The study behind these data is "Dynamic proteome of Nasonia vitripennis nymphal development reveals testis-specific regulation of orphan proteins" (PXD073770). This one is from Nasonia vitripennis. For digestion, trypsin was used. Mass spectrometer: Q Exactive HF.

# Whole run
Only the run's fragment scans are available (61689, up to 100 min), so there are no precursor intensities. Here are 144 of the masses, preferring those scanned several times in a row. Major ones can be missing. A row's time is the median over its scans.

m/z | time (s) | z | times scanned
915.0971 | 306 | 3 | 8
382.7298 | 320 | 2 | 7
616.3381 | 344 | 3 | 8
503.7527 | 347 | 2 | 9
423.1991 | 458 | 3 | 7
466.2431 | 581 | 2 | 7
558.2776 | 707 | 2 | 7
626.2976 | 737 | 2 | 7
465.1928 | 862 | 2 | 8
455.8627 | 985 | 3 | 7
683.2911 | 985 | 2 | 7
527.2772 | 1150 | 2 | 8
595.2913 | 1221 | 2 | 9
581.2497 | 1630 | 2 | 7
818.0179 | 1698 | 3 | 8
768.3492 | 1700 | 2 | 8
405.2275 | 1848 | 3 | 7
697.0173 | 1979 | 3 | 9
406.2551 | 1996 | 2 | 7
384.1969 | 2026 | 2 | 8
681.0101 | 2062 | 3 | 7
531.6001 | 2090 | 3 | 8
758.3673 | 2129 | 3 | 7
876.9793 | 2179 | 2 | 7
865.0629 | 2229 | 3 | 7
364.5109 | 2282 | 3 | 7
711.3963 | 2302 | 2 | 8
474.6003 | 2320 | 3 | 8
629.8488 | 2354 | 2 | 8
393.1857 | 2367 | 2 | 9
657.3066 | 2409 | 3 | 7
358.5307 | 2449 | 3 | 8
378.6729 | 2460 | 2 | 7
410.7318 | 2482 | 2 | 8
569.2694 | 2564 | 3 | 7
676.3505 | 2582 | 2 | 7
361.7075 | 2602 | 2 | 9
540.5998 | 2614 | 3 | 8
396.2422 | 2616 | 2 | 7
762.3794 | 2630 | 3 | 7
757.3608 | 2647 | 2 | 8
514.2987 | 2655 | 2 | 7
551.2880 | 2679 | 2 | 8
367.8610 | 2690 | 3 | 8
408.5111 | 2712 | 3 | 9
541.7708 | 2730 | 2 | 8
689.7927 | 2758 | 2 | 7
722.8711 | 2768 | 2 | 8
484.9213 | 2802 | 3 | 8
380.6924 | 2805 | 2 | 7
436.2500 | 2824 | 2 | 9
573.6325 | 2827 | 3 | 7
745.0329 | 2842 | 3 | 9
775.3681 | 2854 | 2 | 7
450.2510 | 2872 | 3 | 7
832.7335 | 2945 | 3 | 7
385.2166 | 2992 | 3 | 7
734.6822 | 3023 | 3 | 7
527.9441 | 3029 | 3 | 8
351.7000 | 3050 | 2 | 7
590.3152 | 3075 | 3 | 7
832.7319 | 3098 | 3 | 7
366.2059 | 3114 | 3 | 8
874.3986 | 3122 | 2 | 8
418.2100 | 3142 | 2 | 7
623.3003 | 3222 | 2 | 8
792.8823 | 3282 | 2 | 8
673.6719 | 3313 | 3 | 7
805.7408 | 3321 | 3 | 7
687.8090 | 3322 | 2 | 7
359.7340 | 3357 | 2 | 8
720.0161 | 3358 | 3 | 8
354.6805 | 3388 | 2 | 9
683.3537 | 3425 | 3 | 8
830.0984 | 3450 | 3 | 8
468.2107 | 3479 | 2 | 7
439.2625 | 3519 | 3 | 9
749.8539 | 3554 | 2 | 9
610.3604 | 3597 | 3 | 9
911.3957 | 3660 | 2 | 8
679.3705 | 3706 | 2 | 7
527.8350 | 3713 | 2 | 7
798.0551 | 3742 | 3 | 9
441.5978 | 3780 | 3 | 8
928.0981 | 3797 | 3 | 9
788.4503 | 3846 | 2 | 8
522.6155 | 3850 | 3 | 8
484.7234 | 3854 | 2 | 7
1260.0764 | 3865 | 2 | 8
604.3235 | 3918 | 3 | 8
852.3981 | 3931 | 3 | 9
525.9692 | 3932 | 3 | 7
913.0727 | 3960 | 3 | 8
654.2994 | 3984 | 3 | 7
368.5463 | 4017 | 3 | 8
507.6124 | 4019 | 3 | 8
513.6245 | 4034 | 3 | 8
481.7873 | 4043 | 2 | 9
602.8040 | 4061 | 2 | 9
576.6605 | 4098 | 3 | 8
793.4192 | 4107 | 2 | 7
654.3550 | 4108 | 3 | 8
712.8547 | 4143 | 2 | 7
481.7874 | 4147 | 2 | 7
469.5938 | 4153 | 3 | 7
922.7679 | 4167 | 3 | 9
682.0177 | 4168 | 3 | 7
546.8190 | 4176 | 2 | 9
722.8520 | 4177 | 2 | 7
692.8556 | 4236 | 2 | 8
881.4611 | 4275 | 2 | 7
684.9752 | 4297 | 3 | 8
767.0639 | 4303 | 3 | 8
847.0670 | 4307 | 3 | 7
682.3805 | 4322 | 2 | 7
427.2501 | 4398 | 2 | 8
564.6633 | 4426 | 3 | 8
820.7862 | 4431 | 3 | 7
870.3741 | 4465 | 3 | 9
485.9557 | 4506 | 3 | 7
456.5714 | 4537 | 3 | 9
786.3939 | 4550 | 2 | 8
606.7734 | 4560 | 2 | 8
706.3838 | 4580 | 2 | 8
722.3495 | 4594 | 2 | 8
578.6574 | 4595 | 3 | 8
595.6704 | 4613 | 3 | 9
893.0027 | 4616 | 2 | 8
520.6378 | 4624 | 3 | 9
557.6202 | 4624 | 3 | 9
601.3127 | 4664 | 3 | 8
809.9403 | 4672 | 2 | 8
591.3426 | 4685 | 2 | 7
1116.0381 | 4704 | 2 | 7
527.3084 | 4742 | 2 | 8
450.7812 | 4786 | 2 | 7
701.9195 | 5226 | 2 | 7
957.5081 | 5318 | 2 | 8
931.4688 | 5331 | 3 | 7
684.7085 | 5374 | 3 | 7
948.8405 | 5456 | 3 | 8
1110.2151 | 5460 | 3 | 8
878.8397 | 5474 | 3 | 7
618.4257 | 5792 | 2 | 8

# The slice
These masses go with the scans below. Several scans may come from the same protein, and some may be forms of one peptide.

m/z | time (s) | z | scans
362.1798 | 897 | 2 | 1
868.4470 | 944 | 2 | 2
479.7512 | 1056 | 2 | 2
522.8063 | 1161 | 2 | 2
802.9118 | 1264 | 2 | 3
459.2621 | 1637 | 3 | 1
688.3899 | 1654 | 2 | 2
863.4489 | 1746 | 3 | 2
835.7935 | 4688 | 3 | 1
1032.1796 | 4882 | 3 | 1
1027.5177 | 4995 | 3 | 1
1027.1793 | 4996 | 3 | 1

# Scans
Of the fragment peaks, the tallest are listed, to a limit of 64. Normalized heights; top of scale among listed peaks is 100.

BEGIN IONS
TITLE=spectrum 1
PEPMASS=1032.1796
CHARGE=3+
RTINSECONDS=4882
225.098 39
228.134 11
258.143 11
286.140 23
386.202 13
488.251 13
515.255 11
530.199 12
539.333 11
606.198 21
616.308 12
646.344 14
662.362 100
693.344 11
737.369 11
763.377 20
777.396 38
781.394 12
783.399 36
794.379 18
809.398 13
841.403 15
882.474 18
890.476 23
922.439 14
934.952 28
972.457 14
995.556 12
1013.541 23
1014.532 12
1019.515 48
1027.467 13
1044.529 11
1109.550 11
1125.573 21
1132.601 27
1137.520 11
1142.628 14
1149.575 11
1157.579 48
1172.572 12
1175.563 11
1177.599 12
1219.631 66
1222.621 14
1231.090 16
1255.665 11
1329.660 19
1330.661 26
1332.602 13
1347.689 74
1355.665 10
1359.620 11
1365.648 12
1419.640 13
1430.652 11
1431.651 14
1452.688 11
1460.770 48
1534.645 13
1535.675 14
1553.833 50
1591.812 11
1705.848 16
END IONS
Possible sequences:
1) TGVQFTFPETQSAM(+15.99)PNSLFLVHAEIEGK, probability 0.90
Source protein: DRBM domain-containing protein (A0A7M7R2M7)
Assigned peaks: 1553.833 y14 | 1157.579 y21++ | 783.399 y7 | 1125.573 y21-CH4SO++ | 763.377 b7-H2O | 882.474 y8 | 1231.090 y22++ | 646.344 y6 | 1142.628 y10 | 386.202 b4 | 781.394 b7 | 995.556 y9 | 616.308 b6-H2O | 258.143 b3 | 1044.529 y19++ | 515.255 b5-H2O

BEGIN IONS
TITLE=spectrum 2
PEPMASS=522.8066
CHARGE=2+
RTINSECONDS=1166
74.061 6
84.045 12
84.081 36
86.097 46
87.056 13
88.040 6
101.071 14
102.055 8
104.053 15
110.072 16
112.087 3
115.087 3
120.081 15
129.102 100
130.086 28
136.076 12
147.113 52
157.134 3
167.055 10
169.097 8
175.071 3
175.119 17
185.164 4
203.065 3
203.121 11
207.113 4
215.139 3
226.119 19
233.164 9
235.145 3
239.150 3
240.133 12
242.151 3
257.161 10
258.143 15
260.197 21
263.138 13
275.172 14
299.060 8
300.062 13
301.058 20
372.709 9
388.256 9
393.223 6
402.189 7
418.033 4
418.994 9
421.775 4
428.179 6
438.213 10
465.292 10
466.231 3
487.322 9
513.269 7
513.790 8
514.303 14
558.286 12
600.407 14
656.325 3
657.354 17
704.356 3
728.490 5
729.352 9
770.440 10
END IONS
Possible sequences:
1) DSNKIVIQK, probability 0.99
Source protein: DRBM domain-containing protein (A0A7M7R2M7)
Assigned peaks: 129.102 y1-H2O | 147.113 y1 | 86.097 immonium L/I | 84.081 immonium K-NH3 | 130.086 y1-NH3 | 657.354 b6 | 258.143 y2-NH3 | 275.172 y2 | 101.071 immonium Q | 600.407 y5 | 87.056 immonium N | 558.286 b5 | 84.045 immonium Q-NH3 | 465.292 y8++ | 257.161 y2-H2O | 770.440 b7 | 487.322 y4 | 388.256 y3 | 428.179 b4-NH3 | 88.040 a1 | 421.775 y7++ | 175.071 a2 | 203.065 b2

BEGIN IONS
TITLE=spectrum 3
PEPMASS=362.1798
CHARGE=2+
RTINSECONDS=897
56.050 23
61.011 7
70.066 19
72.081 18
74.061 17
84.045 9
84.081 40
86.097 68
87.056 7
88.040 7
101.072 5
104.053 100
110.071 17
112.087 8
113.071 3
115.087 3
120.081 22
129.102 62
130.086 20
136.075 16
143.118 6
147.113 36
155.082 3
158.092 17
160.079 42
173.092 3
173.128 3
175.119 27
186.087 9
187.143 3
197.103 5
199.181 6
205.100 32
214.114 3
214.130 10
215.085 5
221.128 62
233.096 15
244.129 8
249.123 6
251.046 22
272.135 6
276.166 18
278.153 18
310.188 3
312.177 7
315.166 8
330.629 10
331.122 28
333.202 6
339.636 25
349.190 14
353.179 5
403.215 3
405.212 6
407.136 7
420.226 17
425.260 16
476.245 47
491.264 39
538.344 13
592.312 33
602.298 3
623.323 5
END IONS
Possible sequences:
1) MTAAAMK, probability 0.99
Source protein: DRBM domain-containing protein (A0A7M7R2M7)
Assigned peaks: 104.053 immonium M | 129.102 y1-H2O | 84.081 immonium K-NH3 | 491.264 y5 | 147.113 y1 | 592.312 y6 | 205.100 a2 | 130.086 y1-NH3 | 278.153 y2 | 420.226 y4 | 74.061 immonium T | 233.096 b2 | 349.190 y3 | 315.166 int. TAAA | 244.129 int. TAA | 215.085 b2-H2O

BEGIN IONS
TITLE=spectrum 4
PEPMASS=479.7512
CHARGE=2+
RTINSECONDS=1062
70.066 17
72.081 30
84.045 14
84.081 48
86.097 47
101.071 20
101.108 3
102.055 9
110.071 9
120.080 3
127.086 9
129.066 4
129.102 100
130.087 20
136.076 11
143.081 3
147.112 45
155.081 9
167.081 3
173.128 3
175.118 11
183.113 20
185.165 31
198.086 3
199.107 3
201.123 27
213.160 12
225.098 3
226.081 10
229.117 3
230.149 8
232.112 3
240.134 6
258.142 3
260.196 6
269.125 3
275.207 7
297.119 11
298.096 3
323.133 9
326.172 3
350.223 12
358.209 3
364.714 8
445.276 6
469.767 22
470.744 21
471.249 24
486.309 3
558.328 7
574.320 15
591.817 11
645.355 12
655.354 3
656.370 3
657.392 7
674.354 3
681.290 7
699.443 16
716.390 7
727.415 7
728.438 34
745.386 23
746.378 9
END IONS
Possible sequences:
1) QNAAENALK, probability 0.99
Source protein: DRBM domain-containing protein (A0A7M7R2M7)
Assigned peaks: 129.102 y1-H2O | 84.081 immonium K-NH3 | 86.097 immonium L/I | 147.112 y1 | 471.249 prec-H2O++ 13C | 470.744 prec-H2O++ | 130.087 y1-NH3 | 101.071 a1 | 574.320 y5 | 84.045 immonium E-H2O | 645.355 y6 | 297.119 b3-NH3 | 226.081 b2-NH3 | 102.055 immonium E | 716.390 y7 | 681.290 b7-H2O | 445.276 y4 | 260.196 y2 | 101.108 immonium K | 225.098 b2-H2O

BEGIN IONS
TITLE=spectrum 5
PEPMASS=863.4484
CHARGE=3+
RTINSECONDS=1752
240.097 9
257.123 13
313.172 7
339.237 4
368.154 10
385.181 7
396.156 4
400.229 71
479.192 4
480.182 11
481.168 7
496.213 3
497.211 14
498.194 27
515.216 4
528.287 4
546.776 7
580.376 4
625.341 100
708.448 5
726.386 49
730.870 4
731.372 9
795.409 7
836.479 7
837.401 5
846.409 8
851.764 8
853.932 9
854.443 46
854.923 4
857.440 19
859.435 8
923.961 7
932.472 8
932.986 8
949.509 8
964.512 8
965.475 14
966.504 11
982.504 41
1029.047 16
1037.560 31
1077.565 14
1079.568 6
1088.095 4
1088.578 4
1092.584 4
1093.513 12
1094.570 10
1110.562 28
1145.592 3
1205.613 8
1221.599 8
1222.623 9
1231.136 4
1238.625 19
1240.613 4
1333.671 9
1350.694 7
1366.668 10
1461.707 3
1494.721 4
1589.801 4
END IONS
Possible sequences:
1) QGNNTPLKLQQQQQQQTPQPQR, probability 0.99
Source protein: DRBM domain-containing protein (A0A7M7R2M7)
Assigned peaks: 625.341 y5 | 400.229 y3 | 726.386 y6 | 854.443 y7 | 982.504 y8 | 1037.560 y17++ | 1110.562 y9 | 498.194 b5-NH3 | 1238.625 y10 | 857.440 prec-H2O+++ | 1029.047 y17-NH3++ | 1077.565 b10-NH3 | 965.475 y8-NH3 | 497.211 b5-H2O | 257.123 int. QQ | 1366.668 y11 | 1333.671 b12-NH3 | 731.372 b13-NH3++ | 859.435 b15-NH3++ | 949.509 b9-NH3 | 1205.613 b11-NH3 | 1221.599 y10-NH3 | 1350.694 b12 | 385.181 int. QQQ | 313.172 y5++ | 795.409 b14-NH3++ | 546.776 y9-H2O++ | 1079.568 y18-NH3++ | 339.237 int. PLK | 528.287 y4 | 396.156 b4-H2O | 515.216 b5 | 1494.721 y12 | 1088.095 y18++ | 580.376 int. PLKLQ | 730.870 b13-H2O++ | 1589.801 b14-NH3

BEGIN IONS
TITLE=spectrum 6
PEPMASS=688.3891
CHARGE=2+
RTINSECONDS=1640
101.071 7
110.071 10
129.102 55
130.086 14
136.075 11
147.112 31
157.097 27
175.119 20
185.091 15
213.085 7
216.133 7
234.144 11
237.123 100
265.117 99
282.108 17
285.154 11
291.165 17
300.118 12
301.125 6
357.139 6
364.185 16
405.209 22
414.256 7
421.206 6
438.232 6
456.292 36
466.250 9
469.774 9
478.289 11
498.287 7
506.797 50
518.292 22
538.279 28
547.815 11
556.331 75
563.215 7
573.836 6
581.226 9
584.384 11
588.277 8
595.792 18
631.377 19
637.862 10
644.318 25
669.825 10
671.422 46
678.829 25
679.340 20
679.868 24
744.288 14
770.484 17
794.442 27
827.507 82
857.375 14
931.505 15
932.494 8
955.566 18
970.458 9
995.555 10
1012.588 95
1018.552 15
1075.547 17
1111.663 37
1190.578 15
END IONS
Possible sequences:
1) TYVGQGVSKPLAR, probability 0.99
Source protein: DRBM domain-containing protein (A0A7M7R2M7)
Assigned peaks: 237.123 a2 | 265.117 b2 | 1012.588 y10 | 827.507 y8 | 556.331 y11++ | 129.102 int. VG-CO | 506.797 y10++ | 671.422 y6 | 1111.663 y11 | 456.292 y4 | 157.097 int. VG | 679.868 prec-NH3++ | 175.119 y1 | 955.566 y9 | 770.484 y7 | 364.185 b3 | 478.289 y9++ | 584.384 y5 | 136.075 immonium Y | 547.815 y11-NH3++ | 285.154 int. VGQ | 637.862 y12++ | 995.555 y10-NH3 | 469.774 y9-NH3++ | 588.277 b6-H2O | 101.071 immonium Q | 414.256 y8++ | 216.133 int. SK | 498.287 y10-NH3++ | 421.206 b4
Probably mixed in: SPDGSHYILNGSK (2+), giving 147.112 y1 | 185.091 b2 | 234.144 y2 | 291.165 y3 | 300.118 b3 | 357.139 b4 | 405.209 y4 | 518.292 y5 | 581.226 b6 | 631.377 y6 | 744.288 b7 | 794.442 y7 | 857.375 b8 | 970.458 b9 | 1075.547 y10 | 1190.578 y11

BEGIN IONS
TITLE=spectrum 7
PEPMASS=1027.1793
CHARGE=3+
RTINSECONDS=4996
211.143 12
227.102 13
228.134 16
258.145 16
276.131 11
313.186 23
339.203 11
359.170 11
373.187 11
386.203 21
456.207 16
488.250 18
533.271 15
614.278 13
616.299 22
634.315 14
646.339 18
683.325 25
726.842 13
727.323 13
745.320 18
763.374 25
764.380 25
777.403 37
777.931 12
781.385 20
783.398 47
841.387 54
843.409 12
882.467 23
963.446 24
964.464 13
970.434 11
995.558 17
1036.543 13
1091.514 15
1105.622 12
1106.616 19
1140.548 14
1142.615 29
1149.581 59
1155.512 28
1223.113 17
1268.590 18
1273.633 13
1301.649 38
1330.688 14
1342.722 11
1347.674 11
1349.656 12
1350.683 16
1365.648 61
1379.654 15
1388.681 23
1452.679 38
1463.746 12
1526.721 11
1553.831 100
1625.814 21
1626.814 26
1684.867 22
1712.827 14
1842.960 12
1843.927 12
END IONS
Possible sequences:
1) TGVQFTFPETQSAMPNSLFLVHAEIEGK selected as M+1, probability 0.99
Source protein: DRBM domain-containing protein (A0A7M7R2M7)
Assigned peaks: 1553.831 y14 | 1149.581 y21++ | 783.398 y7 | 1142.615 y10 | 764.380 b7-H2O 13C | 763.374 b7-H2O | 882.467 y8 | 616.299 b6-H2O | 1684.867 y15 | 386.203 b4 | 781.385 b7 | 646.339 y6 | 995.558 y9 | 1223.113 y22++ | 456.207 int. PETQ | 228.134 int. VQ | 258.145 b3 | 1091.514 b10-NH3 | 533.271 b5 | 634.315 b6 | 614.278 int. PETQSA | 227.102 int. PE | 1273.633 y23++ | 1842.960 y17 | 1342.722 y12 | 276.131 int. QF

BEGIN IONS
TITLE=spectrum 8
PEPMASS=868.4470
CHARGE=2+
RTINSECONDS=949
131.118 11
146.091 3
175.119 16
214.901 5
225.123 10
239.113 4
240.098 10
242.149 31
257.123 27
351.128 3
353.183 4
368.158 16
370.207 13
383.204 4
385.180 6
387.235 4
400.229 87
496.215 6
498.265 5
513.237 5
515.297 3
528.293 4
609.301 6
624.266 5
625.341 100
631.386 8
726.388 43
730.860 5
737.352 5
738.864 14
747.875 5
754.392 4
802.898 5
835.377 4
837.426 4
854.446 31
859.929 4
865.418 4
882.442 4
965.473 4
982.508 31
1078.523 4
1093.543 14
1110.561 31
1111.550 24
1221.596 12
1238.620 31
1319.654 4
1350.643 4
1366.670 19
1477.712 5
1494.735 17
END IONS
Relative to scan 5, this peptide measures about 852.44 Da lighter. Shared peaks include scan 5's y5, y6, y7, y8, y9, y10, y11 and y12.
Possible sequences:
1) LQQQQQQQTPQPQR, probability 0.99
Source protein: DRBM domain-containing protein (A0A7M7R2M7)
Assigned peaks: 625.341 y5 | 400.229 y3 | 726.388 y6 | 982.508 y8 | 1238.620 y10 | 242.149 b2 | 854.446 y7 | 1110.561 y9 | 257.123 int. QQ | 1111.550 b9 | 1366.670 y11 | 1494.735 y12 | 175.119 y1 | 738.864 y12-H2O++ | 1093.543 b9-H2O | 370.207 b3 | 1221.596 y10-NH3 | 225.123 b2-NH3 | 385.180 int. QQQ | 609.301 b5-NH3 | 513.237 int. QQQQ | 802.898 y13-H2O++ | 737.352 b6-NH3 | 1477.712 y12-NH3 | 498.265 b4 | 747.875 y12++ | 865.418 b7-NH3 | 528.293 y4 | 859.929 prec-NH3++ | 754.392 b6 | 965.473 y8-NH3 | 837.426 y7-NH3 | 882.442 b7 | 383.204 y3-NH3 | 353.183 b3-NH3

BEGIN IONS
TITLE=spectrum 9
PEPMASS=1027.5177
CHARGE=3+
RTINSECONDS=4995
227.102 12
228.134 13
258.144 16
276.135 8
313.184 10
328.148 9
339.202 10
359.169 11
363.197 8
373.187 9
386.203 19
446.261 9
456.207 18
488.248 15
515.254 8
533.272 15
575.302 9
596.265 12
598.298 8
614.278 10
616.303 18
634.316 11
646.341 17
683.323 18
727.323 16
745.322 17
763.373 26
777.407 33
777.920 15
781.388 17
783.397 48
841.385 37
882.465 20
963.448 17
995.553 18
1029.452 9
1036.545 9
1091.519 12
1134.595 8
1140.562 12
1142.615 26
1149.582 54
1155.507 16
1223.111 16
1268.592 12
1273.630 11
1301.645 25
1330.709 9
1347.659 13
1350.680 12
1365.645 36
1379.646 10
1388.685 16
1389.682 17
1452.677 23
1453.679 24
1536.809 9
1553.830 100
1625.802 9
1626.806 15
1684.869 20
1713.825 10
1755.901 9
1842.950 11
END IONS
Possible sequences:
1) TGVQFTFPETQSAMPNSLFLVHAEIEGK selected as M+2, probability 0.99
Source protein: DRBM domain-containing protein (A0A7M7R2M7)
Assigned peaks: 1553.830 y14 | 1149.582 y21++ | 783.397 y7 | 777.407 y14++ | 1142.615 y10 | 763.373 b7-H2O | 882.465 y8 | 1684.869 y15 | 386.203 b4 | 616.303 b6-H2O | 995.553 y9 | 456.207 int. PETQ | 646.341 y6 | 781.388 b7 | 1223.111 y22++ | 258.144 b3 | 533.272 b5 | 228.134 int. VQ | 227.102 int. PE | 1140.562 y21-H2O++ | 1842.950 y17 | 634.316 b6 | 1273.630 y23++ | 614.278 int. PETQSA | 446.261 y4 | 1536.809 y14-NH3 | 328.148 int. PET | 1755.901 y16 | 575.302 y5 | 515.254 b5-H2O | 276.135 int. QF

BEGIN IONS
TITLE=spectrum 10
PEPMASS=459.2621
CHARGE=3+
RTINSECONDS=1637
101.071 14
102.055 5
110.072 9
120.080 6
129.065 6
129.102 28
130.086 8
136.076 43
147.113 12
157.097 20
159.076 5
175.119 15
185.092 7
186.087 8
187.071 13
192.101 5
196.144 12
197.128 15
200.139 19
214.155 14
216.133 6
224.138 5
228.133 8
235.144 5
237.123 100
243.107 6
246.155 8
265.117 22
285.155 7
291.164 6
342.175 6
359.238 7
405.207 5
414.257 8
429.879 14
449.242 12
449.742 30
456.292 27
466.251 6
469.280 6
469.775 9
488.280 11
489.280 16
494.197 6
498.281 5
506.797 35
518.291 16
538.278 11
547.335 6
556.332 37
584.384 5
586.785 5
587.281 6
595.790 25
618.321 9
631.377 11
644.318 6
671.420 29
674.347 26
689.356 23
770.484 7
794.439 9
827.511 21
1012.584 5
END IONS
The same neutral mass as scan 6, at another charge and at about the same time. The peaks in common include scan 6's y5, y6, y7, y8, y8++, y10, y10++ and y11++.
Possible sequences:
1) TYVGQGVSKPLAR, probability 0.99
Source protein: DRBM domain-containing protein (A0A7M7R2M7)
Assigned peaks: 237.123 a2 | 136.076 immonium Y | 556.332 y11++ | 506.797 y10++ | 671.420 y6 | 129.102 int. VG-CO | 456.292 y4 | 265.117 b2 | 827.511 y8 | 157.097 int. VG | 175.119 y1 | 101.071 immonium Q | 469.775 y9-NH3++ | 414.257 y8++ | 186.087 int. GQ | 246.155 y2 | 359.238 y3 | 770.484 y7 | 285.155 int. VGQ | 216.133 int. SK | 243.107 int. GQG | 469.280 y9-H2O++ | 342.175 int. VGQG | 498.281 y10-NH3++ | 1012.584 y10 | 584.384 y5

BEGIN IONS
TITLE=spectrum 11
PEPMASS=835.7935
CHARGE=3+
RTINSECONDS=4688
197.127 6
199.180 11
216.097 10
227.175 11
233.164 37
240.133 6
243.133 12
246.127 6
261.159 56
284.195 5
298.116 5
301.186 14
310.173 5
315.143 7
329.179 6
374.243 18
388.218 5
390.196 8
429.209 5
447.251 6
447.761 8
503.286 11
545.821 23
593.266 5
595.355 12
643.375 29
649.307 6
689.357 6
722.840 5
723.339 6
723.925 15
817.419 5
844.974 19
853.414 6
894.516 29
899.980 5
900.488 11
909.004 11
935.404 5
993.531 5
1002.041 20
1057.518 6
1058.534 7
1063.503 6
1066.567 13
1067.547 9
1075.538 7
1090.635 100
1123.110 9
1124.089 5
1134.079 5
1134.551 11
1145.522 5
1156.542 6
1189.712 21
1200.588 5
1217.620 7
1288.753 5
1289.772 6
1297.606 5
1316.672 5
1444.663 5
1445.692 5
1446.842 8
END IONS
Possible sequences:
1) LFLEWQNQGTVVPVPRPGVSPGK, probability 0.99
Source protein: DRBM domain-containing protein (A0A7M7R2M7)
Assigned peaks: 1090.635 y11 | 261.159 b2 | 233.164 a2 | 894.516 y9 | 545.821 y11++ | 1189.712 y12 | 1002.041 y19++ | 844.974 y17++ | 374.243 b3 | 723.925 y15++ | 301.186 y3 | 1066.567 y20++ | 595.355 y12++ | 243.133 int. LE | 909.004 y18++ | 900.488 y18-NH3++ | 503.286 b4 | 1123.110 y21++ | 447.761 y9++ | 1446.842 y15 | 315.143 int. WQ | 689.357 b5 | 197.127 int. VP | 388.218 y4 | 993.531 y19-NH3++ | 429.209 int. LEW | 1316.672 b11 | 817.419 b6

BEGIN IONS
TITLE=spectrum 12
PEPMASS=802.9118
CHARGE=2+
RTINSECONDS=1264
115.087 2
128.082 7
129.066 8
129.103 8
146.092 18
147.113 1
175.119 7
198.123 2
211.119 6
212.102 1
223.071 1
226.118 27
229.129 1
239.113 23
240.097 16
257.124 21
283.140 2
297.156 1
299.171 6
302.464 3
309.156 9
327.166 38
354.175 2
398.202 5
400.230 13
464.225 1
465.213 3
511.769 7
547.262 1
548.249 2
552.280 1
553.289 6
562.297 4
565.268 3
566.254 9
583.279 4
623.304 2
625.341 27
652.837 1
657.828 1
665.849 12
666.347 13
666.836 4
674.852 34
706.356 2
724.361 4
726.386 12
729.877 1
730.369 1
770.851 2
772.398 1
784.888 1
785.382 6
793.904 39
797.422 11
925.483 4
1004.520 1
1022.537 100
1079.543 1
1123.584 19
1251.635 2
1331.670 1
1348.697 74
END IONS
Possible sequences:
1) QQPQTPQATPQPQR, probability 0.99
Source protein: DRBM domain-containing protein (A0A7M7R2M7)
Assigned peaks: 1022.537 y9 | 1348.697 y12 | 793.904 prec-H2O++ | 327.166 int. PQT | 674.852 y12++ | 625.341 y5 | 226.118 int. QP | 239.113 b2-H2O | 257.124 b2 | 1123.584 y10 | 240.097 b2-NH3 | 400.230 y3 | 666.347 y12-H2O++ 13C | 665.849 y12-H2O++ | 726.386 y6 | 797.422 y7 | 566.254 b5-NH3 | 309.156 int. PQT-H2O | 175.119 y1 | 511.769 y9++ | 553.289 y10-H2O++ | 398.202 int. TPQA | 925.483 y8 | 562.297 y10++ | 583.279 b5 | 565.268 b5-H2O | 465.213 b4-NH3 | 354.175 b3 | 198.123 int. QP-CO | 1251.635 y11 | 1004.520 y9-H2O | 729.877 y13-H2O++ | 730.369 y13-NH3++ | 229.129 a2 | 1331.670 y12-NH3 | 552.280 int. PQTPQ | 464.225 b4-H2O | 297.156 int. PQA

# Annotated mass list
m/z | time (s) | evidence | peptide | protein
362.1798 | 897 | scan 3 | MTAAAMK | DRBM domain-containing protein (A0A7M7R2M7)
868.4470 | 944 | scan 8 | LQQQQQQQTPQPQR | DRBM domain-containing protein (A0A7M7R2M7)
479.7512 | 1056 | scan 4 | QNAAENALK | DRBM domain-containing protein (A0A7M7R2M7)
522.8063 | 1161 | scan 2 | DSNKIVIQK | DRBM domain-containing protein (A0A7M7R2M7)
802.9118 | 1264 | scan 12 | QQPQTPQATPQPQR | DRBM domain-containing protein (A0A7M7R2M7)
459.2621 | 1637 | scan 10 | TYVGQGVSKPLAR | DRBM domain-containing protein (A0A7M7R2M7)
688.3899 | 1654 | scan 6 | TYVGQGVSKPLAR | DRBM domain-containing protein (A0A7M7R2M7)
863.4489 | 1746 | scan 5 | QGNNTPLKLQQQQQQQTPQPQR | DRBM domain-containing protein (A0A7M7R2M7)
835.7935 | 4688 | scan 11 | LFLEWQNQGTVVPVPRPGVSPGK | DRBM domain-containing protein (A0A7M7R2M7)
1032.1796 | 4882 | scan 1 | TGVQFTFPETQSAM(+15.99)PNSLFLVHAEIEGK | DRBM domain-containing protein (A0A7M7R2M7)
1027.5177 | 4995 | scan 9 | TGVQFTFPETQSAMPNSLFLVHAEIEGK selected as M+2 | DRBM domain-containing protein (A0A7M7R2M7)
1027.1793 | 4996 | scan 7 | TGVQFTFPETQSAMPNSLFLVHAEIEGK selected as M+1 | DRBM domain-containing protein (A0A7M7R2M7)

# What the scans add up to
- Scans 1, 2, 3, 4, 5, 6, 7, 8, 9, 10, 11 and 12: 9 peptides of DRBM domain-containing protein (A0A7M7R2M7). These scans cover residues 58-79, 98-111, 231-280, 287-293, 344-366 and 370-378 of its 466 residues.